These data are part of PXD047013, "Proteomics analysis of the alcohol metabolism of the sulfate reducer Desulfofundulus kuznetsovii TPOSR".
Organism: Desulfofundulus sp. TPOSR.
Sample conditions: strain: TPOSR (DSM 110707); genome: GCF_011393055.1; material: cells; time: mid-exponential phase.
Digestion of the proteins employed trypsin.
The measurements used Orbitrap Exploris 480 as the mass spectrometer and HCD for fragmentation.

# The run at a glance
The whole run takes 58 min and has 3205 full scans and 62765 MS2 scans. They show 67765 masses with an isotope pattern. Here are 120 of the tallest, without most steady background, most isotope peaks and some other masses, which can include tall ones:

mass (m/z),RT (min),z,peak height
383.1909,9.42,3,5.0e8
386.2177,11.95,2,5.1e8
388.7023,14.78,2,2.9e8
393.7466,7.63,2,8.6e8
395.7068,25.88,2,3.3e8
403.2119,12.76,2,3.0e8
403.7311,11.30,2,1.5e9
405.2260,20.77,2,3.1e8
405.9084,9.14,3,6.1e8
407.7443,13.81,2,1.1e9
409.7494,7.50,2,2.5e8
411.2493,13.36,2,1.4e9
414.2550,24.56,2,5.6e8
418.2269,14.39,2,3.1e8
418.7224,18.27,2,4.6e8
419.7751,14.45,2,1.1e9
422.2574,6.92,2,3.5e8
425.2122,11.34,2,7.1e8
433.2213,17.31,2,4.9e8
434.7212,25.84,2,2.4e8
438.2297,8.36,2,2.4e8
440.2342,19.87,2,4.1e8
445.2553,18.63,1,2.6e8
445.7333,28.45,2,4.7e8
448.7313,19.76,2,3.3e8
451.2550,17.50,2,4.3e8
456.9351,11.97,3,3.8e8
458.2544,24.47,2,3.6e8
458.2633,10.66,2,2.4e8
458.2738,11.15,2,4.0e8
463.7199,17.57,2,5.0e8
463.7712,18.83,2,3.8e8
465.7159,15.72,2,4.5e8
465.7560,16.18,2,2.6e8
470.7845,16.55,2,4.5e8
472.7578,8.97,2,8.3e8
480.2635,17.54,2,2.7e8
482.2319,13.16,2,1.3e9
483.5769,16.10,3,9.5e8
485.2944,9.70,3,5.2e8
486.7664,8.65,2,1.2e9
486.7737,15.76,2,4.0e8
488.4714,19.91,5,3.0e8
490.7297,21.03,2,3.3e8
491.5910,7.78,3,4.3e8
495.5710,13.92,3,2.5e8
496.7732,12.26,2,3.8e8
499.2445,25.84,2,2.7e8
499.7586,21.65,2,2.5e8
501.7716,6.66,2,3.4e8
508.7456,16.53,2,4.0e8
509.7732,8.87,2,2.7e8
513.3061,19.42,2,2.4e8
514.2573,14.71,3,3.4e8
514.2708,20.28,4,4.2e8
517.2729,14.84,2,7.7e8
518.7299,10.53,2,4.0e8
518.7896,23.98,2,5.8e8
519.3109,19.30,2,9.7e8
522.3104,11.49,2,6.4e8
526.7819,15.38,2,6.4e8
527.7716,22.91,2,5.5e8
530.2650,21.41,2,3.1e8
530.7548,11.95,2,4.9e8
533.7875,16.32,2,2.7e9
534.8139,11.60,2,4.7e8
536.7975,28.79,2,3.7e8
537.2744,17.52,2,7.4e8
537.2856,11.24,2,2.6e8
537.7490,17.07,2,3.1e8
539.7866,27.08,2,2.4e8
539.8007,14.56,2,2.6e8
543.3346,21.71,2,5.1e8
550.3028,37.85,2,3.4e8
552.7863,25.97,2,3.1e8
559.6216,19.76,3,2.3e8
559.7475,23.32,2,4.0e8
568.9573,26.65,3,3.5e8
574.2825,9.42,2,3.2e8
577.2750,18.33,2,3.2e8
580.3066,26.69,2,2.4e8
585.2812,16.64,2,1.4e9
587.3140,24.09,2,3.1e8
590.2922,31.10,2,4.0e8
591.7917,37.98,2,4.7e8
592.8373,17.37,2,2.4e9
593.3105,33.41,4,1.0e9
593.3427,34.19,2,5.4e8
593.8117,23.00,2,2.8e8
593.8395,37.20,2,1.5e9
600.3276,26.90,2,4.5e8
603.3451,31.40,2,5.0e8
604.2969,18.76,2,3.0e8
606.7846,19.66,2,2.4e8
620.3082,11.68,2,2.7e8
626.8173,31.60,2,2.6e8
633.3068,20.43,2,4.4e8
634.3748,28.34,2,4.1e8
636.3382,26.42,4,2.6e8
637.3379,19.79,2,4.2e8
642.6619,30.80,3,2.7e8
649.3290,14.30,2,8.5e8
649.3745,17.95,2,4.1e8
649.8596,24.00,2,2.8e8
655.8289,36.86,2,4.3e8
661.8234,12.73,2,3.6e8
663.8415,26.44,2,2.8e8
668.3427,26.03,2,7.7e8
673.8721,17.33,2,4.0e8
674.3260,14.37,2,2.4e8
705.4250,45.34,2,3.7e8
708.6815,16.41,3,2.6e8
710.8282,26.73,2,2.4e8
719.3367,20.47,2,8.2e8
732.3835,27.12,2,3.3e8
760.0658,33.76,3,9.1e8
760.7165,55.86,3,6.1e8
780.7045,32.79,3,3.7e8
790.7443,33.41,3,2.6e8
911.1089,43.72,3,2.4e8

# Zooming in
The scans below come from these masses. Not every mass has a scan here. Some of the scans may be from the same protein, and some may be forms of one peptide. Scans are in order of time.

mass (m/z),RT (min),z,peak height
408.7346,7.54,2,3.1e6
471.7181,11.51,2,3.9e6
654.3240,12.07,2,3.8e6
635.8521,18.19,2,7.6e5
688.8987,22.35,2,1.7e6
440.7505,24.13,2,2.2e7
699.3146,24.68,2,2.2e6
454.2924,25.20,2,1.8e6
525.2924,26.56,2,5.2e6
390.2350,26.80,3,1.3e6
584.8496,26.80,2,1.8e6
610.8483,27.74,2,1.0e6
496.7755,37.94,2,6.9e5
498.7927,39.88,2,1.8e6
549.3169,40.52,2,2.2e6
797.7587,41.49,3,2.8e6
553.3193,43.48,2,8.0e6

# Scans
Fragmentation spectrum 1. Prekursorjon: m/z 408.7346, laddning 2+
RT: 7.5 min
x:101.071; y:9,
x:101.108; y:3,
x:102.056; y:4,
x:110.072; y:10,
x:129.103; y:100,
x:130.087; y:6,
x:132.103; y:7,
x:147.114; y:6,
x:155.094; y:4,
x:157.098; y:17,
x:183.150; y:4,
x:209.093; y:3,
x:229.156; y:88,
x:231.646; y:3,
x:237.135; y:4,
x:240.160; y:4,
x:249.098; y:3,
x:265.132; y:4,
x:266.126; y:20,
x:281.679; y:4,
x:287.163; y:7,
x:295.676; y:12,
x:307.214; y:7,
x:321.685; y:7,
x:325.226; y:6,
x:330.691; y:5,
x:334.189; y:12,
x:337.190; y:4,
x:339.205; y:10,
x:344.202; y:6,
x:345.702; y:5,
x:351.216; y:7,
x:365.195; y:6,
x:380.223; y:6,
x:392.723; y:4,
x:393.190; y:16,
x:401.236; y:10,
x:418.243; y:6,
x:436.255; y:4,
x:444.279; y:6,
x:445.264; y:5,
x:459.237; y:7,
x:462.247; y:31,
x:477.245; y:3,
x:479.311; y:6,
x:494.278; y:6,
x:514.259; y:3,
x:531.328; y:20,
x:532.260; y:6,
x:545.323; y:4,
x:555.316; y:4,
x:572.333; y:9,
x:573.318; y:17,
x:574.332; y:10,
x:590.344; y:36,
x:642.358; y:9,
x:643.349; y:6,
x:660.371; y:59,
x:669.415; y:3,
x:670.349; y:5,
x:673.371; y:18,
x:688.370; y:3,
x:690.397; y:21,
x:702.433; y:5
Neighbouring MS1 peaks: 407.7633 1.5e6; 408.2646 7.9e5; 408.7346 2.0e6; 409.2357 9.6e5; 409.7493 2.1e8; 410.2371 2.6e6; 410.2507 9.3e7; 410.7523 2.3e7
Candidates: {"GVELRDK": 0.99}
From: D-3-phosphoglycerate dehydrogenase (SAMN02745219_03140, A0A1M6LFM6, Desulfofundulus thermosubterraneus)
Explained peaks: immonium K = 101.11, immonium E = 102.06, a2 = 129.10, y1-NH3 = 130.09, y1 = 147.11, b2 = 157.10, y5-H2O^2+ = 321.69, y5^2+ = 330.69, y6^2+ = 380.22, y3 = 418.24, y4 = 531.33, y5-H2O = 642.36, y5-NH3 = 643.35, y5 = 660.37, b6 = 670.35

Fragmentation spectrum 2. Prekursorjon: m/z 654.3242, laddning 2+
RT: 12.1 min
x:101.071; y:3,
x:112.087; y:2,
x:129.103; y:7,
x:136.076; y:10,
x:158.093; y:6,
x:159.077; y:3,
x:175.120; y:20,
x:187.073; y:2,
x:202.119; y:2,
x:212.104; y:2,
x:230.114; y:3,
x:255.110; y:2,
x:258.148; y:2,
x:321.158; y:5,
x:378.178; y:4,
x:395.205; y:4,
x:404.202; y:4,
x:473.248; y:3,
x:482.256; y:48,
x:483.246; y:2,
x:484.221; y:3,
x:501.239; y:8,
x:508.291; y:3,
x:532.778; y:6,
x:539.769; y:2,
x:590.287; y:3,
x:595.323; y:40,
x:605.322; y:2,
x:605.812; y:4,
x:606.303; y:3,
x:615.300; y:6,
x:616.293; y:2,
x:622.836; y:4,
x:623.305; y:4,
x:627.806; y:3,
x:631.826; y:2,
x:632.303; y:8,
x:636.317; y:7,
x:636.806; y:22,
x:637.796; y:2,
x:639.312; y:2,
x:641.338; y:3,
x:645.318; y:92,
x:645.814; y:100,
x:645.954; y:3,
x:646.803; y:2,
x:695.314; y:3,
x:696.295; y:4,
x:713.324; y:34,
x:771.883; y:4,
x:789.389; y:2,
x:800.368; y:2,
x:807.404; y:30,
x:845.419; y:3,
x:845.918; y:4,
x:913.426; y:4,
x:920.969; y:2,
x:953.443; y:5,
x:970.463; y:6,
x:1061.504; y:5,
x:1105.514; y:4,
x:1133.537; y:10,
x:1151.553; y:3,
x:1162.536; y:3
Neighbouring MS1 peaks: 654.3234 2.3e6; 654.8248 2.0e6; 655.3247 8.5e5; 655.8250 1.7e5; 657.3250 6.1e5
Candidates: {"QTDRPDSLGYR": 0.99}
From: Predicted transcription factor, homolog of eukaryotic MBF1 (SAMN02745219_02118, A0A1M6HVD3, Desulfofundulus thermosubterraneus)
Explained peaks: a1 = 101.07, immonium R-NH3 = 112.09, immonium Y = 136.08, y1-NH3 = 158.09, y1 = 175.12, a2 = 202.12, b2-H2O = 212.10, b2 = 230.11, int. SLG = 258.15, y2-NH3 = 321.16, y3-NH3 = 378.18, y3 = 395.21, y7^2+ = 404.20, y8-H2O^2+ = 473.25, y8^2+ = 482.26, b4-NH3 = 484.22, b4 = 501.24, y4 = 508.29, y9^2+ = 539.77, y10^2+ = 590.29, y5 = 595.32, prec-H2O^2+ = 645.32, prec-NH3^2+ = 645.81, b6-H2O = 695.31, b6-NH3 = 696.30, b6 = 713.32, y7-H2O = 789.39, y7 = 807.40, b9-NH3 = 953.44, b9 = 970.46, y9-NH3 = 1061.50, b10 = 1133.54

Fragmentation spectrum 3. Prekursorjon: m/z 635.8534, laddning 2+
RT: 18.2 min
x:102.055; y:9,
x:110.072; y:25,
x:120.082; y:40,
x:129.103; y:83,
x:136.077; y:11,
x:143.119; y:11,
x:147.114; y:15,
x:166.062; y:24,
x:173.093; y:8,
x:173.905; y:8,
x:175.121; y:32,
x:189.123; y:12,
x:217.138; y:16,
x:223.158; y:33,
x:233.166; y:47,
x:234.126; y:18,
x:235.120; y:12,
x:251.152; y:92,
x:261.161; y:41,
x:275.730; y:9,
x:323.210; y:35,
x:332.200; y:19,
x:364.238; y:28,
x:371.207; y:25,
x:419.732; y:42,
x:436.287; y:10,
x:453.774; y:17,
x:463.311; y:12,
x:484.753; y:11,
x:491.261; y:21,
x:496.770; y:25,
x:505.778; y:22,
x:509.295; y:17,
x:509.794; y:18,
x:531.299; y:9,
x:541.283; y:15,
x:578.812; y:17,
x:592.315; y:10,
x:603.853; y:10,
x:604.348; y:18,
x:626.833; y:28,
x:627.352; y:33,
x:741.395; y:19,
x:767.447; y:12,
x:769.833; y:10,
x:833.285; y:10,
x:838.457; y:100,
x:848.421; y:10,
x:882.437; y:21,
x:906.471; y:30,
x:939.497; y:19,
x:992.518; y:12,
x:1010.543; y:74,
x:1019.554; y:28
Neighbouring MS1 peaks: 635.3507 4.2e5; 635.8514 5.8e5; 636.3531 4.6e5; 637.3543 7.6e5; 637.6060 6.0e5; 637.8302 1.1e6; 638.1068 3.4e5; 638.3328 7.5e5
Candidates: {"FIATPHLGASTR": 0.99}
From: D-3-phosphoglycerate dehydrogenase (SAMN02745219_03140, A0A1M6LFM6, Desulfofundulus thermosubterraneus)
Explained peaks: immonium H = 110.07, immonium F = 120.08, int. AT = 173.09, y1 = 175.12, int. HL-CO = 223.16, a2 = 233.17, int. PH = 235.12, int. HL = 251.15, b2 = 261.16, b3 = 332.20, y7^2+ = 371.21, y8^2+ = 419.73, y5 = 491.26, y10-H2O^2+ = 496.77, y10^2+ = 505.78, y6 = 604.35, y7 = 741.40, y8 = 838.46, y9 = 939.50, y10 = 1010.54

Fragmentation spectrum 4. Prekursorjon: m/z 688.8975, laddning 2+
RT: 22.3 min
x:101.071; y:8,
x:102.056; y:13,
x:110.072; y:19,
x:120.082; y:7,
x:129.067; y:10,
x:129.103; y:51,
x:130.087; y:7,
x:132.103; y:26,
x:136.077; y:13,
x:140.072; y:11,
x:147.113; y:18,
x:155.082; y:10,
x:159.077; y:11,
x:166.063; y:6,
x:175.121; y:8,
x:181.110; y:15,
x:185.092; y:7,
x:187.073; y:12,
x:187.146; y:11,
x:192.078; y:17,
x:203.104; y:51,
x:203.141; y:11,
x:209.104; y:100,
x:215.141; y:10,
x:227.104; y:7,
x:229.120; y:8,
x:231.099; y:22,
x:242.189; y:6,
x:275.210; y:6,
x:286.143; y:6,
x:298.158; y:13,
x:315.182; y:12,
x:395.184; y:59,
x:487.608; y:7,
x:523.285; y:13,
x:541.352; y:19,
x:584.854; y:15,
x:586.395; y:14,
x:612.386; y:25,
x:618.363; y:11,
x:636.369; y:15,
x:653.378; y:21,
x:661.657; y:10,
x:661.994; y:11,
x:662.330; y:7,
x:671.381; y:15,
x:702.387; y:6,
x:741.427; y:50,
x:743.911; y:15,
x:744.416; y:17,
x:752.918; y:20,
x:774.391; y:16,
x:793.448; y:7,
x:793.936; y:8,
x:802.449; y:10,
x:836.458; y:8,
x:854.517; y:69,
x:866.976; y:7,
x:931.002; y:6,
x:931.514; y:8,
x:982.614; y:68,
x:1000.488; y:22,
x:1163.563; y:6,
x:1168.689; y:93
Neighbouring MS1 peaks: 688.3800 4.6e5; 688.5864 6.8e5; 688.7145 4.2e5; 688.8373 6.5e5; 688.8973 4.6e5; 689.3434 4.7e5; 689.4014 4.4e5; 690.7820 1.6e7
Candidates: {"AHWKIEAPGLVR": 0.99}
From: Large ribosomal subunit protein bL32 (rpmF, A0A6N7INZ8, Desulfofundulus thermobenzoicus)
Explained peaks: immonium E = 102.06, immonium H = 110.07, int. PG = 155.08, y1 = 175.12, a2 = 181.11, b2 = 209.10, int. KI = 242.19, int. WK = 315.18, b3 = 395.18, b4 = 523.29, y5 = 541.35, y10^2+ = 584.85, y6 = 612.39, b5-H2O = 618.36, b5 = 636.37, y11^2+ = 653.38, y7 = 741.43, b7 = 836.46, y8 = 854.52, y9 = 982.61, y10 = 1168.69

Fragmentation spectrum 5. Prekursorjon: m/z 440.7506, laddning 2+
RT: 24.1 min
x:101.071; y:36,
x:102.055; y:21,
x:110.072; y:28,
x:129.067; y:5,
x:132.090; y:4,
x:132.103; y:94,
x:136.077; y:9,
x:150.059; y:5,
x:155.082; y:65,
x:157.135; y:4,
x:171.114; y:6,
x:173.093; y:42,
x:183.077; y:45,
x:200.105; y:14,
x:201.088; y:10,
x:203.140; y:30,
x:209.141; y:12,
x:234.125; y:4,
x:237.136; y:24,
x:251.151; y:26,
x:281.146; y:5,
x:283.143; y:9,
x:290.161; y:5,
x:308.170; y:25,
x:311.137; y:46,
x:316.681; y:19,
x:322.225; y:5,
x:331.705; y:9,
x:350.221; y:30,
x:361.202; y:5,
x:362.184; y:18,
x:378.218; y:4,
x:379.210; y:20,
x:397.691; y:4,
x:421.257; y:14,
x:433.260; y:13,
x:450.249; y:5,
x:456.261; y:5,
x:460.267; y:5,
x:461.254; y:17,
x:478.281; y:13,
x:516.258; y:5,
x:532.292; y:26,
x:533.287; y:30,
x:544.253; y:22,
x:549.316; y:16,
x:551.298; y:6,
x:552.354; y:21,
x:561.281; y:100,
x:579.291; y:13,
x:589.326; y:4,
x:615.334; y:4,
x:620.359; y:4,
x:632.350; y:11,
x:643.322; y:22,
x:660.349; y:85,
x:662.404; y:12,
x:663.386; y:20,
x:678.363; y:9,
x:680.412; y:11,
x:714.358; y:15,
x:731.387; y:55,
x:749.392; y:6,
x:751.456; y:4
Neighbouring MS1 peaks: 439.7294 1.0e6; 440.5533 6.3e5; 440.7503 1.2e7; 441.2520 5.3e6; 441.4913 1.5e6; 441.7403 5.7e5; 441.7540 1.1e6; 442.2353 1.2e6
Candidates: {"EAQLHVAL": 0.99}
From: D-3-phosphoglycerate dehydrogenase (SAMN02745219_03140, A0A1M6LFM6, Desulfofundulus thermosubterraneus)
Explained peaks: immonium Q = 101.07, a1 = 102.06, immonium H = 110.07, y1 = 132.10, int. VA = 171.11, a2 = 173.09, b2-H2O = 183.08, int. AQ = 200.11, b2 = 201.09, y2 = 203.14, int. HV-CO = 209.14, int. HV = 237.14, int. LH = 251.15, b5-H2O^2+ = 281.15, b3-H2O = 311.14, int. LHV = 350.22, int. QLH = 379.21, y4-H2O = 421.26, int. AQLH = 450.25, int. QLHV = 478.28, a5 = 551.30, y5 = 552.35, b5-H2O = 561.28, b5 = 579.29, b6-H2O = 660.35, y6-NH3 = 663.39, b6 = 678.36, y6 = 680.41, b7-H2O = 731.39, b7 = 749.39, y7 = 751.46

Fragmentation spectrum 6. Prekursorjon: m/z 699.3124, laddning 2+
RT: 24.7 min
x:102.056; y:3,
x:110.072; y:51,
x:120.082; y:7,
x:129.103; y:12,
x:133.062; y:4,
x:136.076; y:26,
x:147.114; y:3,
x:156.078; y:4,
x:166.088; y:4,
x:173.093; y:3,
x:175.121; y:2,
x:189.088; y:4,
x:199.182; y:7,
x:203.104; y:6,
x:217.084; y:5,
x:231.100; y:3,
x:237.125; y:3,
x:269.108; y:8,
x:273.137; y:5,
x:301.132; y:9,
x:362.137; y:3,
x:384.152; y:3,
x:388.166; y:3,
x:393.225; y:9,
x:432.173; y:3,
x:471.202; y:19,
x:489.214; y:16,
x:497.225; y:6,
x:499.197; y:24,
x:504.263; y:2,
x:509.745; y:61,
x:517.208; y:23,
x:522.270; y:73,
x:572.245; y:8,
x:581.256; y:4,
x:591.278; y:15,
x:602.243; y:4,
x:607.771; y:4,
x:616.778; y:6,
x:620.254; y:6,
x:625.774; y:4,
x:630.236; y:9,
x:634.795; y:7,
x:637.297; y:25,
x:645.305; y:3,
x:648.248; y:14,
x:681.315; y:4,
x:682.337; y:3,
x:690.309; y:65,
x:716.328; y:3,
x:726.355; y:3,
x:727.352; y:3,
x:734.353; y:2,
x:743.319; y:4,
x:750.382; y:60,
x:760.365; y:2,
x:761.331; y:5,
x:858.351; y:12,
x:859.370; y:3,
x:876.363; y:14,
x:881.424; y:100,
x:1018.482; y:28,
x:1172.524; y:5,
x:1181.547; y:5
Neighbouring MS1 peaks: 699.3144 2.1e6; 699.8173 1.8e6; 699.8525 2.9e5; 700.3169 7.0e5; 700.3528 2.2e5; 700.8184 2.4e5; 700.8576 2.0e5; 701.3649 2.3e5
Candidates: {"ESYHMIDERAF": 0.99}
From: D-3-phosphoglycerate dehydrogenase (SAMN02745219_03140, A0A1M6LFM6, Desulfofundulus thermosubterraneus)
Explained peaks: a1 = 102.06, immonium H = 110.07, immonium F = 120.08, immonium Y = 136.08, y1 = 166.09, a2 = 189.09, b2 = 217.08, y2 = 237.13, int. HM = 269.11, int. YH-CO = 273.14, int. YH = 301.13, b3-H2O = 362.14, int. SYH = 388.17, y3 = 393.23, int. YHM = 432.17, a4 = 489.21, b4-H2O = 499.20, y4-H2O = 504.26, y8^2+ = 509.75, b4 = 517.21, y4 = 522.27, b9-H2O^2+ = 572.25, b9^2+ = 581.26, y9^2+ = 591.28, b10-H2O^2+ = 607.77, b10^2+ = 616.78, a5 = 620.25, b5-H2O = 630.24, y10^2+ = 634.80, y5 = 637.30, b5 = 648.25, prec-H2O^2+ = 690.31, b6-H2O = 743.32, y6 = 750.38, b6 = 761.33, b7-H2O = 858.35, b7 = 876.36, y7 = 881.42, y8 = 1018.48, y9 = 1181.55

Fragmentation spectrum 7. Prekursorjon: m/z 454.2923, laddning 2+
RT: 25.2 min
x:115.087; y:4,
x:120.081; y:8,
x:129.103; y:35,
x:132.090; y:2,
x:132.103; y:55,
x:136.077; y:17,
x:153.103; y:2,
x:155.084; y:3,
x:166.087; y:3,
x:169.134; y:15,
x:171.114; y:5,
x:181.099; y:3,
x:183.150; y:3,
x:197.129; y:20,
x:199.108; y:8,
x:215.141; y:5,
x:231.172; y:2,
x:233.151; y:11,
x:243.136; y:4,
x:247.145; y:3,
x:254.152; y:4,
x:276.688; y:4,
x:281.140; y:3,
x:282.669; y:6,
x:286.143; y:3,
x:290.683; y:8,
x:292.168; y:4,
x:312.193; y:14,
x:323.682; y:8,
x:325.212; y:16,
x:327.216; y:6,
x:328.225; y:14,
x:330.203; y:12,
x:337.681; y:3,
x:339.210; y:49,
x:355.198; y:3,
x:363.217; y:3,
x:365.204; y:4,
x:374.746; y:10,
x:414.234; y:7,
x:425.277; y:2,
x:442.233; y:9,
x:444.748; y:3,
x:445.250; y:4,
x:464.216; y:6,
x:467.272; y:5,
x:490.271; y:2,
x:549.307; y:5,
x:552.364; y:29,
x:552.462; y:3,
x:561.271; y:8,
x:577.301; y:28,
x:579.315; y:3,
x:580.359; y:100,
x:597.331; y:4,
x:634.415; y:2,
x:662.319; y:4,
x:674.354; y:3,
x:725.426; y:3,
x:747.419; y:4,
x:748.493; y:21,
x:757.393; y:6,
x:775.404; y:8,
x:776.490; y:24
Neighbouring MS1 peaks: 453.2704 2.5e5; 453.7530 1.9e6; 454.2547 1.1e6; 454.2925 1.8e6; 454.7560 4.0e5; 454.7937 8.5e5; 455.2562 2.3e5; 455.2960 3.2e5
Candidates: {"LGRPGVPVL": 0.95}
From: Transketolase (SAMN02745219_00566, A0A1M6C240, Desulfofundulus thermosubterraneus)
Explained peaks: y1 = 132.10, b2-H2O = 153.10, int. PG = 155.08, int. VP-CO = 169.13, b2 = 171.11, int. VP = 197.13, y2 = 231.17, int. PGV = 254.15, b6^2+ = 290.68, b3 = 327.22, y3 = 328.23, b7-H2O^2+ = 330.20, b7^2+ = 339.21, a6 = 552.36, b6 = 580.36

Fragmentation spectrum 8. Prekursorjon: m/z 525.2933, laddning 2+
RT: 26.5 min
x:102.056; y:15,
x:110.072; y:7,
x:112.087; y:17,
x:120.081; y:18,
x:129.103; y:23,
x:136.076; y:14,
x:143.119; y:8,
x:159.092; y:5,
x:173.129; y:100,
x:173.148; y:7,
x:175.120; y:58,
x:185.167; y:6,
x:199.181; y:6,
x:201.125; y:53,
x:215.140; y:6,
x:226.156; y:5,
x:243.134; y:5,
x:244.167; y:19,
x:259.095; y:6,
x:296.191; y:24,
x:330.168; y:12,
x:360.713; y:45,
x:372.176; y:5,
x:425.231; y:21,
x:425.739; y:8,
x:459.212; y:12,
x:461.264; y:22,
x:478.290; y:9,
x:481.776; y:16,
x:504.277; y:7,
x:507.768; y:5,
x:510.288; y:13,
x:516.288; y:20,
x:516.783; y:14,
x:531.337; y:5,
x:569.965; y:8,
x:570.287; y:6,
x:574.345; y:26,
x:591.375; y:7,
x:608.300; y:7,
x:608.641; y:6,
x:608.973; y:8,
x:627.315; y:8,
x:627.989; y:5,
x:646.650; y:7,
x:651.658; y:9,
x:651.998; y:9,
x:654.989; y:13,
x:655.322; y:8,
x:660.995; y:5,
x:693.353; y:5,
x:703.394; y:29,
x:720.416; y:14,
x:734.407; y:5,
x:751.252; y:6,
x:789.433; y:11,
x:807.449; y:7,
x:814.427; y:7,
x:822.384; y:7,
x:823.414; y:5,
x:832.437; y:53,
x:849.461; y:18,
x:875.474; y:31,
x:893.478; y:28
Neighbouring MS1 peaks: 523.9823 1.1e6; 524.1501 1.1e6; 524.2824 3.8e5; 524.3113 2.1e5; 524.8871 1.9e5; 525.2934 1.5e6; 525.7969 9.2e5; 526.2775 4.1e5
Candidates: {"SLEELFRR": 0.99}
From: D-3-phosphoglycerate dehydrogenase (SAMN02745219_03140, A0A1M6LFM6, Desulfofundulus thermosubterraneus)
Explained peaks: immonium E = 102.06, immonium R-NH3 = 112.09, immonium F = 120.08, a2 = 173.13, y1 = 175.12, b2 = 201.13, int. LE-CO = 215.14, int. LE = 243.13, int. EE = 259.10, y4^2+ = 296.19, b3 = 330.17, y5^2+ = 360.71, int. LEE = 372.18, y6^2+ = 425.23, b4 = 459.21, y3-NH3 = 461.26, y3 = 478.29, y7^2+ = 481.78, prec-H2O^2+ = 516.29, prec-NH3^2+ = 516.78, y4-NH3 = 574.35, y4 = 591.38, y5-NH3 = 703.39, y5 = 720.42, y6-NH3 = 832.44, y6 = 849.46, b7 = 875.47

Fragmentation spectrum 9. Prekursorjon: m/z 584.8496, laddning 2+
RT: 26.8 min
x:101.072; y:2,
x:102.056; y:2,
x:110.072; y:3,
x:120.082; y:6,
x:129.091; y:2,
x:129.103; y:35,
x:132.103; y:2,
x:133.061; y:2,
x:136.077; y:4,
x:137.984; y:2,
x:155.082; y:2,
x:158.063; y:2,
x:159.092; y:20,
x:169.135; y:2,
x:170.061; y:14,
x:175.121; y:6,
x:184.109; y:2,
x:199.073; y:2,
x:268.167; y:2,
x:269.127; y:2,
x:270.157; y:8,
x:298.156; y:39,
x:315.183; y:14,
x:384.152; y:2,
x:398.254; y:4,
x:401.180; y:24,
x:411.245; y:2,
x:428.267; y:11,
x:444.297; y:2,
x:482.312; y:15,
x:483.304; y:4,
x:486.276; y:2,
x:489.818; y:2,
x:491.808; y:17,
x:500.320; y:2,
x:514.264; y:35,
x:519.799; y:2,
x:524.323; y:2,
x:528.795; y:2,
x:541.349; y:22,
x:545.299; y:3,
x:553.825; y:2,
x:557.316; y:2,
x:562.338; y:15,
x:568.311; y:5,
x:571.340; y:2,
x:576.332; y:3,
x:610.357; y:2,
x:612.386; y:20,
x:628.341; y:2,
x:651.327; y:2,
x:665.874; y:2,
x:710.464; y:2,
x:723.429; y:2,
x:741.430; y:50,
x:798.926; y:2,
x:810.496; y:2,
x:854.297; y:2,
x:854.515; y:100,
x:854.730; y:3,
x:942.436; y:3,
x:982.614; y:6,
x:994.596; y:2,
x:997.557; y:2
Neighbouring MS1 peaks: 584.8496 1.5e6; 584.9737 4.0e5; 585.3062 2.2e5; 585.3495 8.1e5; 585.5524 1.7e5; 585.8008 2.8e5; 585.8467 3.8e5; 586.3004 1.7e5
Against scan 4, this peptide measures about 208.10 Da lighter. Shared peaks include that scan's y1, y5, y6, y7, y8 and y9. Shifted by that mass: that scan's b4 to 315.18 (b2 here), b5 to 428.27 (b3 here).
Candidates: {"WKIEAPGLVR": 0.99}
From: Large ribosomal subunit protein bL32 (rpmF, A0A6N7INZ8, Desulfofundulus thermobenzoicus)
Explained peaks: immonium E = 102.06, int. PG = 155.08, immonium W = 159.09, y1 = 175.12, int. PGL = 268.17, b2-NH3 = 298.16, b2 = 315.18, b3-NH3 = 411.25, b3 = 428.27, y4 = 444.30, y9^2+ = 491.81, y5-NH3 = 524.32, y5 = 541.35, b4 = 557.32, prec-NH3^2+ = 576.33, y6 = 612.39, b5 = 628.34, y7-H2O = 723.43, y7 = 741.43, y8 = 854.52, y9 = 982.61

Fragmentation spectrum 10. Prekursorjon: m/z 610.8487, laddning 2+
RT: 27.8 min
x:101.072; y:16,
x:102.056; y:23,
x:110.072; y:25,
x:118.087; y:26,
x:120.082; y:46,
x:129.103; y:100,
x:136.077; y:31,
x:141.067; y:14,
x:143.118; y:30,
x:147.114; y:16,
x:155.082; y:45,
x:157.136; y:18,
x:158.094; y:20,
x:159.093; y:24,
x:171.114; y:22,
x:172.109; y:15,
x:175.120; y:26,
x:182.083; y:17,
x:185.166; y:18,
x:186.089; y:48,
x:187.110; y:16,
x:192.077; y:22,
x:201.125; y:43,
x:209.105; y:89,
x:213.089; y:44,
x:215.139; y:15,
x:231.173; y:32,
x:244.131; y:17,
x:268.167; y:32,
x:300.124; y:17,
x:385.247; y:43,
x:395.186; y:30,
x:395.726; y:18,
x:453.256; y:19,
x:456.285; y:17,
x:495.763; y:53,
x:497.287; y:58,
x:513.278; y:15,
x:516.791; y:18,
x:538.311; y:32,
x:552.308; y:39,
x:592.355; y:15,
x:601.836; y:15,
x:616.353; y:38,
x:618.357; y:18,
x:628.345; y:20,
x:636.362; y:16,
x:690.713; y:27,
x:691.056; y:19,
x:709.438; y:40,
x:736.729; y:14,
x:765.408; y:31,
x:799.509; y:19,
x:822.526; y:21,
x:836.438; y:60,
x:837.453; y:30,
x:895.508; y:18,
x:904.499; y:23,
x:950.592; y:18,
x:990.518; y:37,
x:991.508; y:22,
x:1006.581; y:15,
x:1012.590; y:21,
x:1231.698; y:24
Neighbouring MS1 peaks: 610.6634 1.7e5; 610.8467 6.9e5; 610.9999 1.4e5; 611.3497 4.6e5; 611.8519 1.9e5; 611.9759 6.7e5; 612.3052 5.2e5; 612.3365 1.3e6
Compared with scan 4, this peptide measures about 156.10 Da lighter. Shared peaks include scan 4's b2, b3 and b5. Shifted by that mass: that scan's y5 to 385.25 (y4 here), y6 to 456.29 (y5 here), y10 to 1012.59 (y9 here).
Candidates: {"AHWKIEAPGLV": 0.99}
From: Large ribosomal subunit protein bL32 (rpmF, A0A6N7INZ8, Desulfofundulus thermobenzoicus)
Explained peaks: immonium E = 102.06, immonium H = 110.07, y1 = 118.09, immonium W = 159.09, b2 = 209.11, y2 = 231.17, int. PGL = 268.17, y4 = 385.25, b3 = 395.19, y5 = 456.29, b9^2+ = 495.76, b10^2+ = 552.31, prec-H2O^2+ = 601.84, b5-H2O = 618.36, b5 = 636.36, b6 = 765.41, b7 = 836.44, b9 = 990.52, y9 = 1012.59

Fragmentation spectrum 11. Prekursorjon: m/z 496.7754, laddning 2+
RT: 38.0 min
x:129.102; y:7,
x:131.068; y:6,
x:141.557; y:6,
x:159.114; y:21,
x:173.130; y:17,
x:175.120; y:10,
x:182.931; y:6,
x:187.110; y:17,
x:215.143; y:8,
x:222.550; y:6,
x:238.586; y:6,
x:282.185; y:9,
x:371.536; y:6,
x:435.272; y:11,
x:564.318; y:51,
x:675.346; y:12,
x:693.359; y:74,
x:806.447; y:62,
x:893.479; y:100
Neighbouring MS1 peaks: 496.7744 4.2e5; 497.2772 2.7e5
Candidates: {"VSLEELFR": 0.99}
From: D-3-phosphoglycerate dehydrogenase (SAMN02745219_03140, A0A1M6LFM6, Desulfofundulus thermosubterraneus)
Explained peaks: a2 = 159.11, y1 = 175.12, b2 = 187.11, b3-H2O = 282.19, y3 = 435.27, y4 = 564.32, y5-H2O = 675.35, y5 = 693.36, y6 = 806.45, y7 = 893.48

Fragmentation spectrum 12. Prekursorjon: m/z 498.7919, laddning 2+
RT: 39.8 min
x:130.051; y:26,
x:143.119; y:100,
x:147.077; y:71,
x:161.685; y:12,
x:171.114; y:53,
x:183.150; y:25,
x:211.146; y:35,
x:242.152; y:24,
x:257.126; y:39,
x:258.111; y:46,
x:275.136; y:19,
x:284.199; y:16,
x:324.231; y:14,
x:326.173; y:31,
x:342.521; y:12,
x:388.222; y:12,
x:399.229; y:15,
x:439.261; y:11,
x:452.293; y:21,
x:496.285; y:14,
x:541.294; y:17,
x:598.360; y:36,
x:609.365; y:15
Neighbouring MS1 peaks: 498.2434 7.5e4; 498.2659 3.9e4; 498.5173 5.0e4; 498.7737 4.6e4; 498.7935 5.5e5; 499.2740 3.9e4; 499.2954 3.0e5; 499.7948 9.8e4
Candidates: {"GLLDPILQQ": 0.99}
From: D-3-phosphoglycerate dehydrogenase (SAMN02745219_03140, A0A1M6LFM6, Desulfofundulus thermosubterraneus)
Explained peaks: y1-NH3 = 130.05, a2 = 143.12, y1 = 147.08, b2 = 171.11, int. PI-CO = 183.15, int. PI = 211.15, int. LQ = 242.15, y2-H2O = 257.13, y2-NH3 = 258.11, y2 = 275.14, b3 = 284.20, int. PIL = 324.23, int. LDP = 326.17, y3 = 388.22, b4 = 399.23, int. LLDP = 439.26, int. PILQ = 452.29, b5 = 496.29, y5 = 598.36, b6 = 609.37

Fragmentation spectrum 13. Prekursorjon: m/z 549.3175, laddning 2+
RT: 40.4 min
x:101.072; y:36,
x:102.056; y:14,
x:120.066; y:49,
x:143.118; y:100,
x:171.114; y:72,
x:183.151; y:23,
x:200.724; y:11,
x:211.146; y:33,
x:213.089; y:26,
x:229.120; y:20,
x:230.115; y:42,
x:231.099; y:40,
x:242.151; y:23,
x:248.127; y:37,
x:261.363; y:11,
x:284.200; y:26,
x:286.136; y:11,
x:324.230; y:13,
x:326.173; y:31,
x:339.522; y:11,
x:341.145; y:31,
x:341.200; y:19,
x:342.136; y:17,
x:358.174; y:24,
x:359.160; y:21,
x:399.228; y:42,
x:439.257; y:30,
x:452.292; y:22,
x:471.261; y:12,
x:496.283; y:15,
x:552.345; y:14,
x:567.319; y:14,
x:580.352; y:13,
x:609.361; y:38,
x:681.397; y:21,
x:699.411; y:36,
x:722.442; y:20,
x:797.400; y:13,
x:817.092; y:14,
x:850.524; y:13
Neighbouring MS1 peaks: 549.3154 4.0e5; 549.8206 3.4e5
Against scan 12, this peptide measures about 101.05 Da heavier. Shared peaks include scan 12's b2, b3, b4, b5 and b6. Moved by the same mass: that scan's y1 to 248.13 (y2 here), y5 to 699.41 (y6 here).
Candidates: {"GLLDPILQQT": 0.99}
From: D-3-phosphoglycerate dehydrogenase (SAMN02745219_03140, A0A1M6LFM6, Desulfofundulus thermosubterraneus)
Explained peaks: immonium Q = 101.07, y1-H2O = 102.06, y1 = 120.07, a2 = 143.12, b2 = 171.11, int. PI-CO = 183.15, int. PI = 211.15, int. DP = 213.09, int. LD = 229.12, y2-H2O = 230.12, y2-NH3 = 231.10, int. LQ = 242.15, y2 = 248.13, b3 = 284.20, int. PIL = 324.23, int. LDP = 326.17, y3-H2O = 358.17, y3-NH3 = 359.16, b4 = 399.23, int. LLDP = 439.26, int. PILQ = 452.29, y4-H2O = 471.26, b5 = 496.28, int. PILQQ = 580.35, b6 = 609.36, y6-H2O = 681.40, y6 = 699.41, b7 = 722.44, y7-NH3 = 797.40, b8 = 850.52

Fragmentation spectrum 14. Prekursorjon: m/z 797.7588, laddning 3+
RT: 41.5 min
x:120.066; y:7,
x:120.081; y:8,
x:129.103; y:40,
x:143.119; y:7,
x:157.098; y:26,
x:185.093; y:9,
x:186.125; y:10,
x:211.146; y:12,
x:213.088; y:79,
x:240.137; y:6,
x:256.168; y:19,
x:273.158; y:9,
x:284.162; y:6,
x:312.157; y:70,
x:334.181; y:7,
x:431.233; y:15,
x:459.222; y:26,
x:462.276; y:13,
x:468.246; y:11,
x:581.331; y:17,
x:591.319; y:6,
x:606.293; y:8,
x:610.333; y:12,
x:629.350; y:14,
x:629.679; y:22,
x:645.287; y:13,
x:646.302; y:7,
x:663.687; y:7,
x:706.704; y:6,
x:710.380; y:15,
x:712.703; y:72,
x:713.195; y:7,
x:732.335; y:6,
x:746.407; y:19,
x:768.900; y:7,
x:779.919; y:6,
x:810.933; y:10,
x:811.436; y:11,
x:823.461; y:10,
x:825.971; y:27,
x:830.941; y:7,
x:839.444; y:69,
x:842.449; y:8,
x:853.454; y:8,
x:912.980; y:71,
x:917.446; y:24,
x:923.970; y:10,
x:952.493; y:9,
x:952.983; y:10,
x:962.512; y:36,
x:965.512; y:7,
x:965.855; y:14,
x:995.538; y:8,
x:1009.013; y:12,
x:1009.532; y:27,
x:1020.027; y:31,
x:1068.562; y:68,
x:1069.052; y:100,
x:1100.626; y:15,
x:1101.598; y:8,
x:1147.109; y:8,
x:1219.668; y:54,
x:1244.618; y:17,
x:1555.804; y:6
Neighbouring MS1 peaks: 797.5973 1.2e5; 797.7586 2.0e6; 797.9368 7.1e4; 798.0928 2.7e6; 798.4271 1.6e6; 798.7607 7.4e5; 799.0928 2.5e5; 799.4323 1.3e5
Candidates: {"VGVPDVFGESGKPGELLEKYGLT": 0.99}
From: Transketolase (SAMN02745219_00566, A0A1M6C240, Desulfofundulus thermosubterraneus)
Explained peaks: y1 = 120.07, immonium F = 120.08, a2 = 129.10, b2 = 157.10, int. PD-CO = 185.09, int. GK = 186.13, int. PD = 213.09, b3 = 256.17, int. SGK = 273.16, int. VPD = 312.16, int. YGL = 334.18, int. KYGL = 462.28, b5 = 468.25, y5 = 581.33, y11^2+ = 610.33, int. PDVFGE = 645.29, y6 = 710.38, y20^3+ = 712.70, y14^2+ = 746.41, y15^2+ = 810.93, y15^2+ M+1 = 811.44, y7 = 823.46, y16-NH3^2+ = 830.94, y16^2+ = 839.44, y17^2+ = 912.98, y18^2+ = 962.51, y19^2+ = 1020.03, y20^2+ = 1068.56, y11 = 1219.67

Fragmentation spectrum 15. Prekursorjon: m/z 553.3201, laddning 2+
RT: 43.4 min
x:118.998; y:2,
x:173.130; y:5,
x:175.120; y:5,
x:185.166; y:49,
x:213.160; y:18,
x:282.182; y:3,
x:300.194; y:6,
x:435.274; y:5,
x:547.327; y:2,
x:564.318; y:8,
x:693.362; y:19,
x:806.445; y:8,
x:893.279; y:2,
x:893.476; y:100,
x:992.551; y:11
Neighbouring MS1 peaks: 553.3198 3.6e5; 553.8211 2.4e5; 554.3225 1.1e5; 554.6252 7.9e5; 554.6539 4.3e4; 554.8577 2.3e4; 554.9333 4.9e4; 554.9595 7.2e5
Against scan 11, the neutral mass is about 113.09 Da heavier. Recurring here: that scan's y1, y3, y4, y5, y6 and y7. Shifted by that mass: that scan's b2 to 300.19 (b3 here).
Candidates: {"LVSLEELFR": 0.99}
From: D-3-phosphoglycerate dehydrogenase (SAMN02745219_03140, A0A1M6LFM6, Desulfofundulus thermosubterraneus)
Explained peaks: y1 = 175.12, a2 = 185.17, b2 = 213.16, b3-H2O = 282.18, b3 = 300.19, y3 = 435.27, y4 = 564.32, y5 = 693.36, y6 = 806.45, y7 = 893.48, y8 = 992.55

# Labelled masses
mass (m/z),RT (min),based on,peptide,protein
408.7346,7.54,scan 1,GVELRDK,D-3-phosphoglycerate dehydrogenase (A0A1M6LFM6)
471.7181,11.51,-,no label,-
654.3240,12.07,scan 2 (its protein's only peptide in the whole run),QTDRPDSLGYR,"Predicted transcription factor, homolog of eukaryotic MBF1 (A0A1M6HVD3) (rests on one peptide)"
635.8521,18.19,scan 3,FIATPHLGASTR,D-3-phosphoglycerate dehydrogenase (A0A1M6LFM6)
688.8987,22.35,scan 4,AHWKIEAPGLVR,rpmF
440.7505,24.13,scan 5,EAQLHVAL,D-3-phosphoglycerate dehydrogenase (A0A1M6LFM6)
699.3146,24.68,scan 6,ESYHMIDERAF,D-3-phosphoglycerate dehydrogenase (A0A1M6LFM6)
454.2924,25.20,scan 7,LGRPGVPVL,Transketolase (A0A1M6C240)
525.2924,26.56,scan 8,SLEELFRR,D-3-phosphoglycerate dehydrogenase (A0A1M6LFM6)
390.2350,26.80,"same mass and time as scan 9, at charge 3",WKIEAPGLVR,rpmF
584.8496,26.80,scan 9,WKIEAPGLVR,rpmF
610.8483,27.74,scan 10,AHWKIEAPGLV,rpmF
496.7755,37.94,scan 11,VSLEELFR,D-3-phosphoglycerate dehydrogenase (A0A1M6LFM6)
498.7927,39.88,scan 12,GLLDPILQQ,D-3-phosphoglycerate dehydrogenase (A0A1M6LFM6)
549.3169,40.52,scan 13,GLLDPILQQT,D-3-phosphoglycerate dehydrogenase (A0A1M6LFM6)
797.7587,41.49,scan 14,VGVPDVFGESGKPGELLEKYGLT,Transketolase (A0A1M6C240)
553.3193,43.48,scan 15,LVSLEELFR,D-3-phosphoglycerate dehydrogenase (A0A1M6LFM6)

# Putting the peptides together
- Scans 1, 3, 5, 6, 8, 11, 12, 13 and 15: 9 peptides of D-3-phosphoglycerate dehydrogenase (SAMN02745219_03140, A0A1M6LFM6, Desulfofundulus thermosubterraneus). These scans cover residues 136-142, 186-195, 208-218, 274-293 and 373-382 of its 527 residues.
- Scans 4, 9 and 10: 3 peptides of Large ribosomal subunit protein bL32 (rpmF, A0A6N7INZ8, Desulfofundulus thermobenzoicus). These scans cover residues 18-29 of its 58 residues.
- Scans 7 and 14: 2 peptides of Transketolase (SAMN02745219_00566, A0A1M6C240, Desulfofundulus thermosubterraneus). These scans cover residues 162-170 and 274-296 of its 314 residues.